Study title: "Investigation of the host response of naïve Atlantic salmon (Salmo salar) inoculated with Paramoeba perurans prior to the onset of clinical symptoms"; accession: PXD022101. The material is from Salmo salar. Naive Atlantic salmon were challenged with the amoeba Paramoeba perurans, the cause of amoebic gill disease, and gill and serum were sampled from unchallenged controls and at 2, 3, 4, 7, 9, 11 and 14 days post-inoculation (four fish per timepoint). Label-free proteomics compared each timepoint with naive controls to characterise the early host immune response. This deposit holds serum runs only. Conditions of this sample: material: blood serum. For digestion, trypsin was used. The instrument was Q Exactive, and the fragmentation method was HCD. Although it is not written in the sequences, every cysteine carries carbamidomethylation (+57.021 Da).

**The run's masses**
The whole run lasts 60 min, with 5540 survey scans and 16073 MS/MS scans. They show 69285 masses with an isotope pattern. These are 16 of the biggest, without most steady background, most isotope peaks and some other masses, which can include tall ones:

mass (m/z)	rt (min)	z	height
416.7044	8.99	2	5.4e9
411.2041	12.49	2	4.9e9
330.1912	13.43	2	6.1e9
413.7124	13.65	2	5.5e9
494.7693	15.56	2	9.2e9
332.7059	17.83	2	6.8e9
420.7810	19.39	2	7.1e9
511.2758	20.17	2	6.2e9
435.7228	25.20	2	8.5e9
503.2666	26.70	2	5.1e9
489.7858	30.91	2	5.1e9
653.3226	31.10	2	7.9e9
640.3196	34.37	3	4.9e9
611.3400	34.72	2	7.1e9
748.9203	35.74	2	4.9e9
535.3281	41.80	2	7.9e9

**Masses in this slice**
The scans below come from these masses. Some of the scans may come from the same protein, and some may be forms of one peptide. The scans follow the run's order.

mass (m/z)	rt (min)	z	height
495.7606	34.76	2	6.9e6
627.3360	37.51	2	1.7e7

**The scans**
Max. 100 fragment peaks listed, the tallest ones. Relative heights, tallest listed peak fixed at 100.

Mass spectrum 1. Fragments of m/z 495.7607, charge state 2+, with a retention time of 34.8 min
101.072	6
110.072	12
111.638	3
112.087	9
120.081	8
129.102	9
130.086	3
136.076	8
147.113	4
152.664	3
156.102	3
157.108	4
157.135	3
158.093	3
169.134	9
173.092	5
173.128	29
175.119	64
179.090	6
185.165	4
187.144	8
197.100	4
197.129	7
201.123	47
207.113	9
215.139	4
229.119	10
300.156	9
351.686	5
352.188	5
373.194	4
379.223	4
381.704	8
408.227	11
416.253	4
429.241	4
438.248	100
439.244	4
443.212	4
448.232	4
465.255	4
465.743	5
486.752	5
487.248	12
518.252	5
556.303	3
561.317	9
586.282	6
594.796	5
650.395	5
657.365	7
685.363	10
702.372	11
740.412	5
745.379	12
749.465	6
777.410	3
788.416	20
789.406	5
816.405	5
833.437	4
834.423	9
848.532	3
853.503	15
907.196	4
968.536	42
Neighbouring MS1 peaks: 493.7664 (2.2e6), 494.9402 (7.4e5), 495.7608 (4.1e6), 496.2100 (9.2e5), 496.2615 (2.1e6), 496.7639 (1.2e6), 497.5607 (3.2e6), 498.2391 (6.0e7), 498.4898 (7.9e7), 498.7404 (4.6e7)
Ions assigned: -
Likeliest peptide: none found

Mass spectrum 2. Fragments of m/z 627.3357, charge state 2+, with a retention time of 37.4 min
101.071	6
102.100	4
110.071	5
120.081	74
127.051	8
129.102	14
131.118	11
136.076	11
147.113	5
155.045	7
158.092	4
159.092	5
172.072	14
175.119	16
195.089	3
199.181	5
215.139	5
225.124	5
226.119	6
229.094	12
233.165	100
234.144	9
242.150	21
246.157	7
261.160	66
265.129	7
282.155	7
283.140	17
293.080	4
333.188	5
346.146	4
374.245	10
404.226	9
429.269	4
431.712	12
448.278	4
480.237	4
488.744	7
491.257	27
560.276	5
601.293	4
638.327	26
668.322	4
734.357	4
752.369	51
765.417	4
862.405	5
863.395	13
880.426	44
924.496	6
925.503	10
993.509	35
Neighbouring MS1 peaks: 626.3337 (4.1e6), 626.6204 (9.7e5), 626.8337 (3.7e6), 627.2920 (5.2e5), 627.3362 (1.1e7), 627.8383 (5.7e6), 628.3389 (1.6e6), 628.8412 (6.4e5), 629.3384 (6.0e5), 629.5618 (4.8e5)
Ions assigned: 175.119 (y1+ +R), 246.157 (y2+ +A), 333.188 (y3+ +S), 404.226 (y4+ +A), 491.257 (y5+ +S), 638.327 (y6+ +F), 752.369 (y7+ +N), 880.426 (y8+ +Q), 993.509 (y9+ +L), 261.160 (b2+ +LF), 374.245 (b3+ +L), 158.092 (y1-NH3+), 734.357 (y7-H2O+), 863.395 (y8-NH3+), 431.712 (y8-H2O++), 488.744 (y9-NH3++), 233.165 (a2+), 242.150 (int. LQ), 101.071 (imm Q), 120.081 (imm F)
Likeliest peptide: LFLQNFSASAR 0.99
Protein: Parvalbumin beta 2 (Q91483)

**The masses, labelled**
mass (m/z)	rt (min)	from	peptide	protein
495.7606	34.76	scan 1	no label	-
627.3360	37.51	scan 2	LFLQNFSASAR	Parvalbumin beta 2 (Q91483)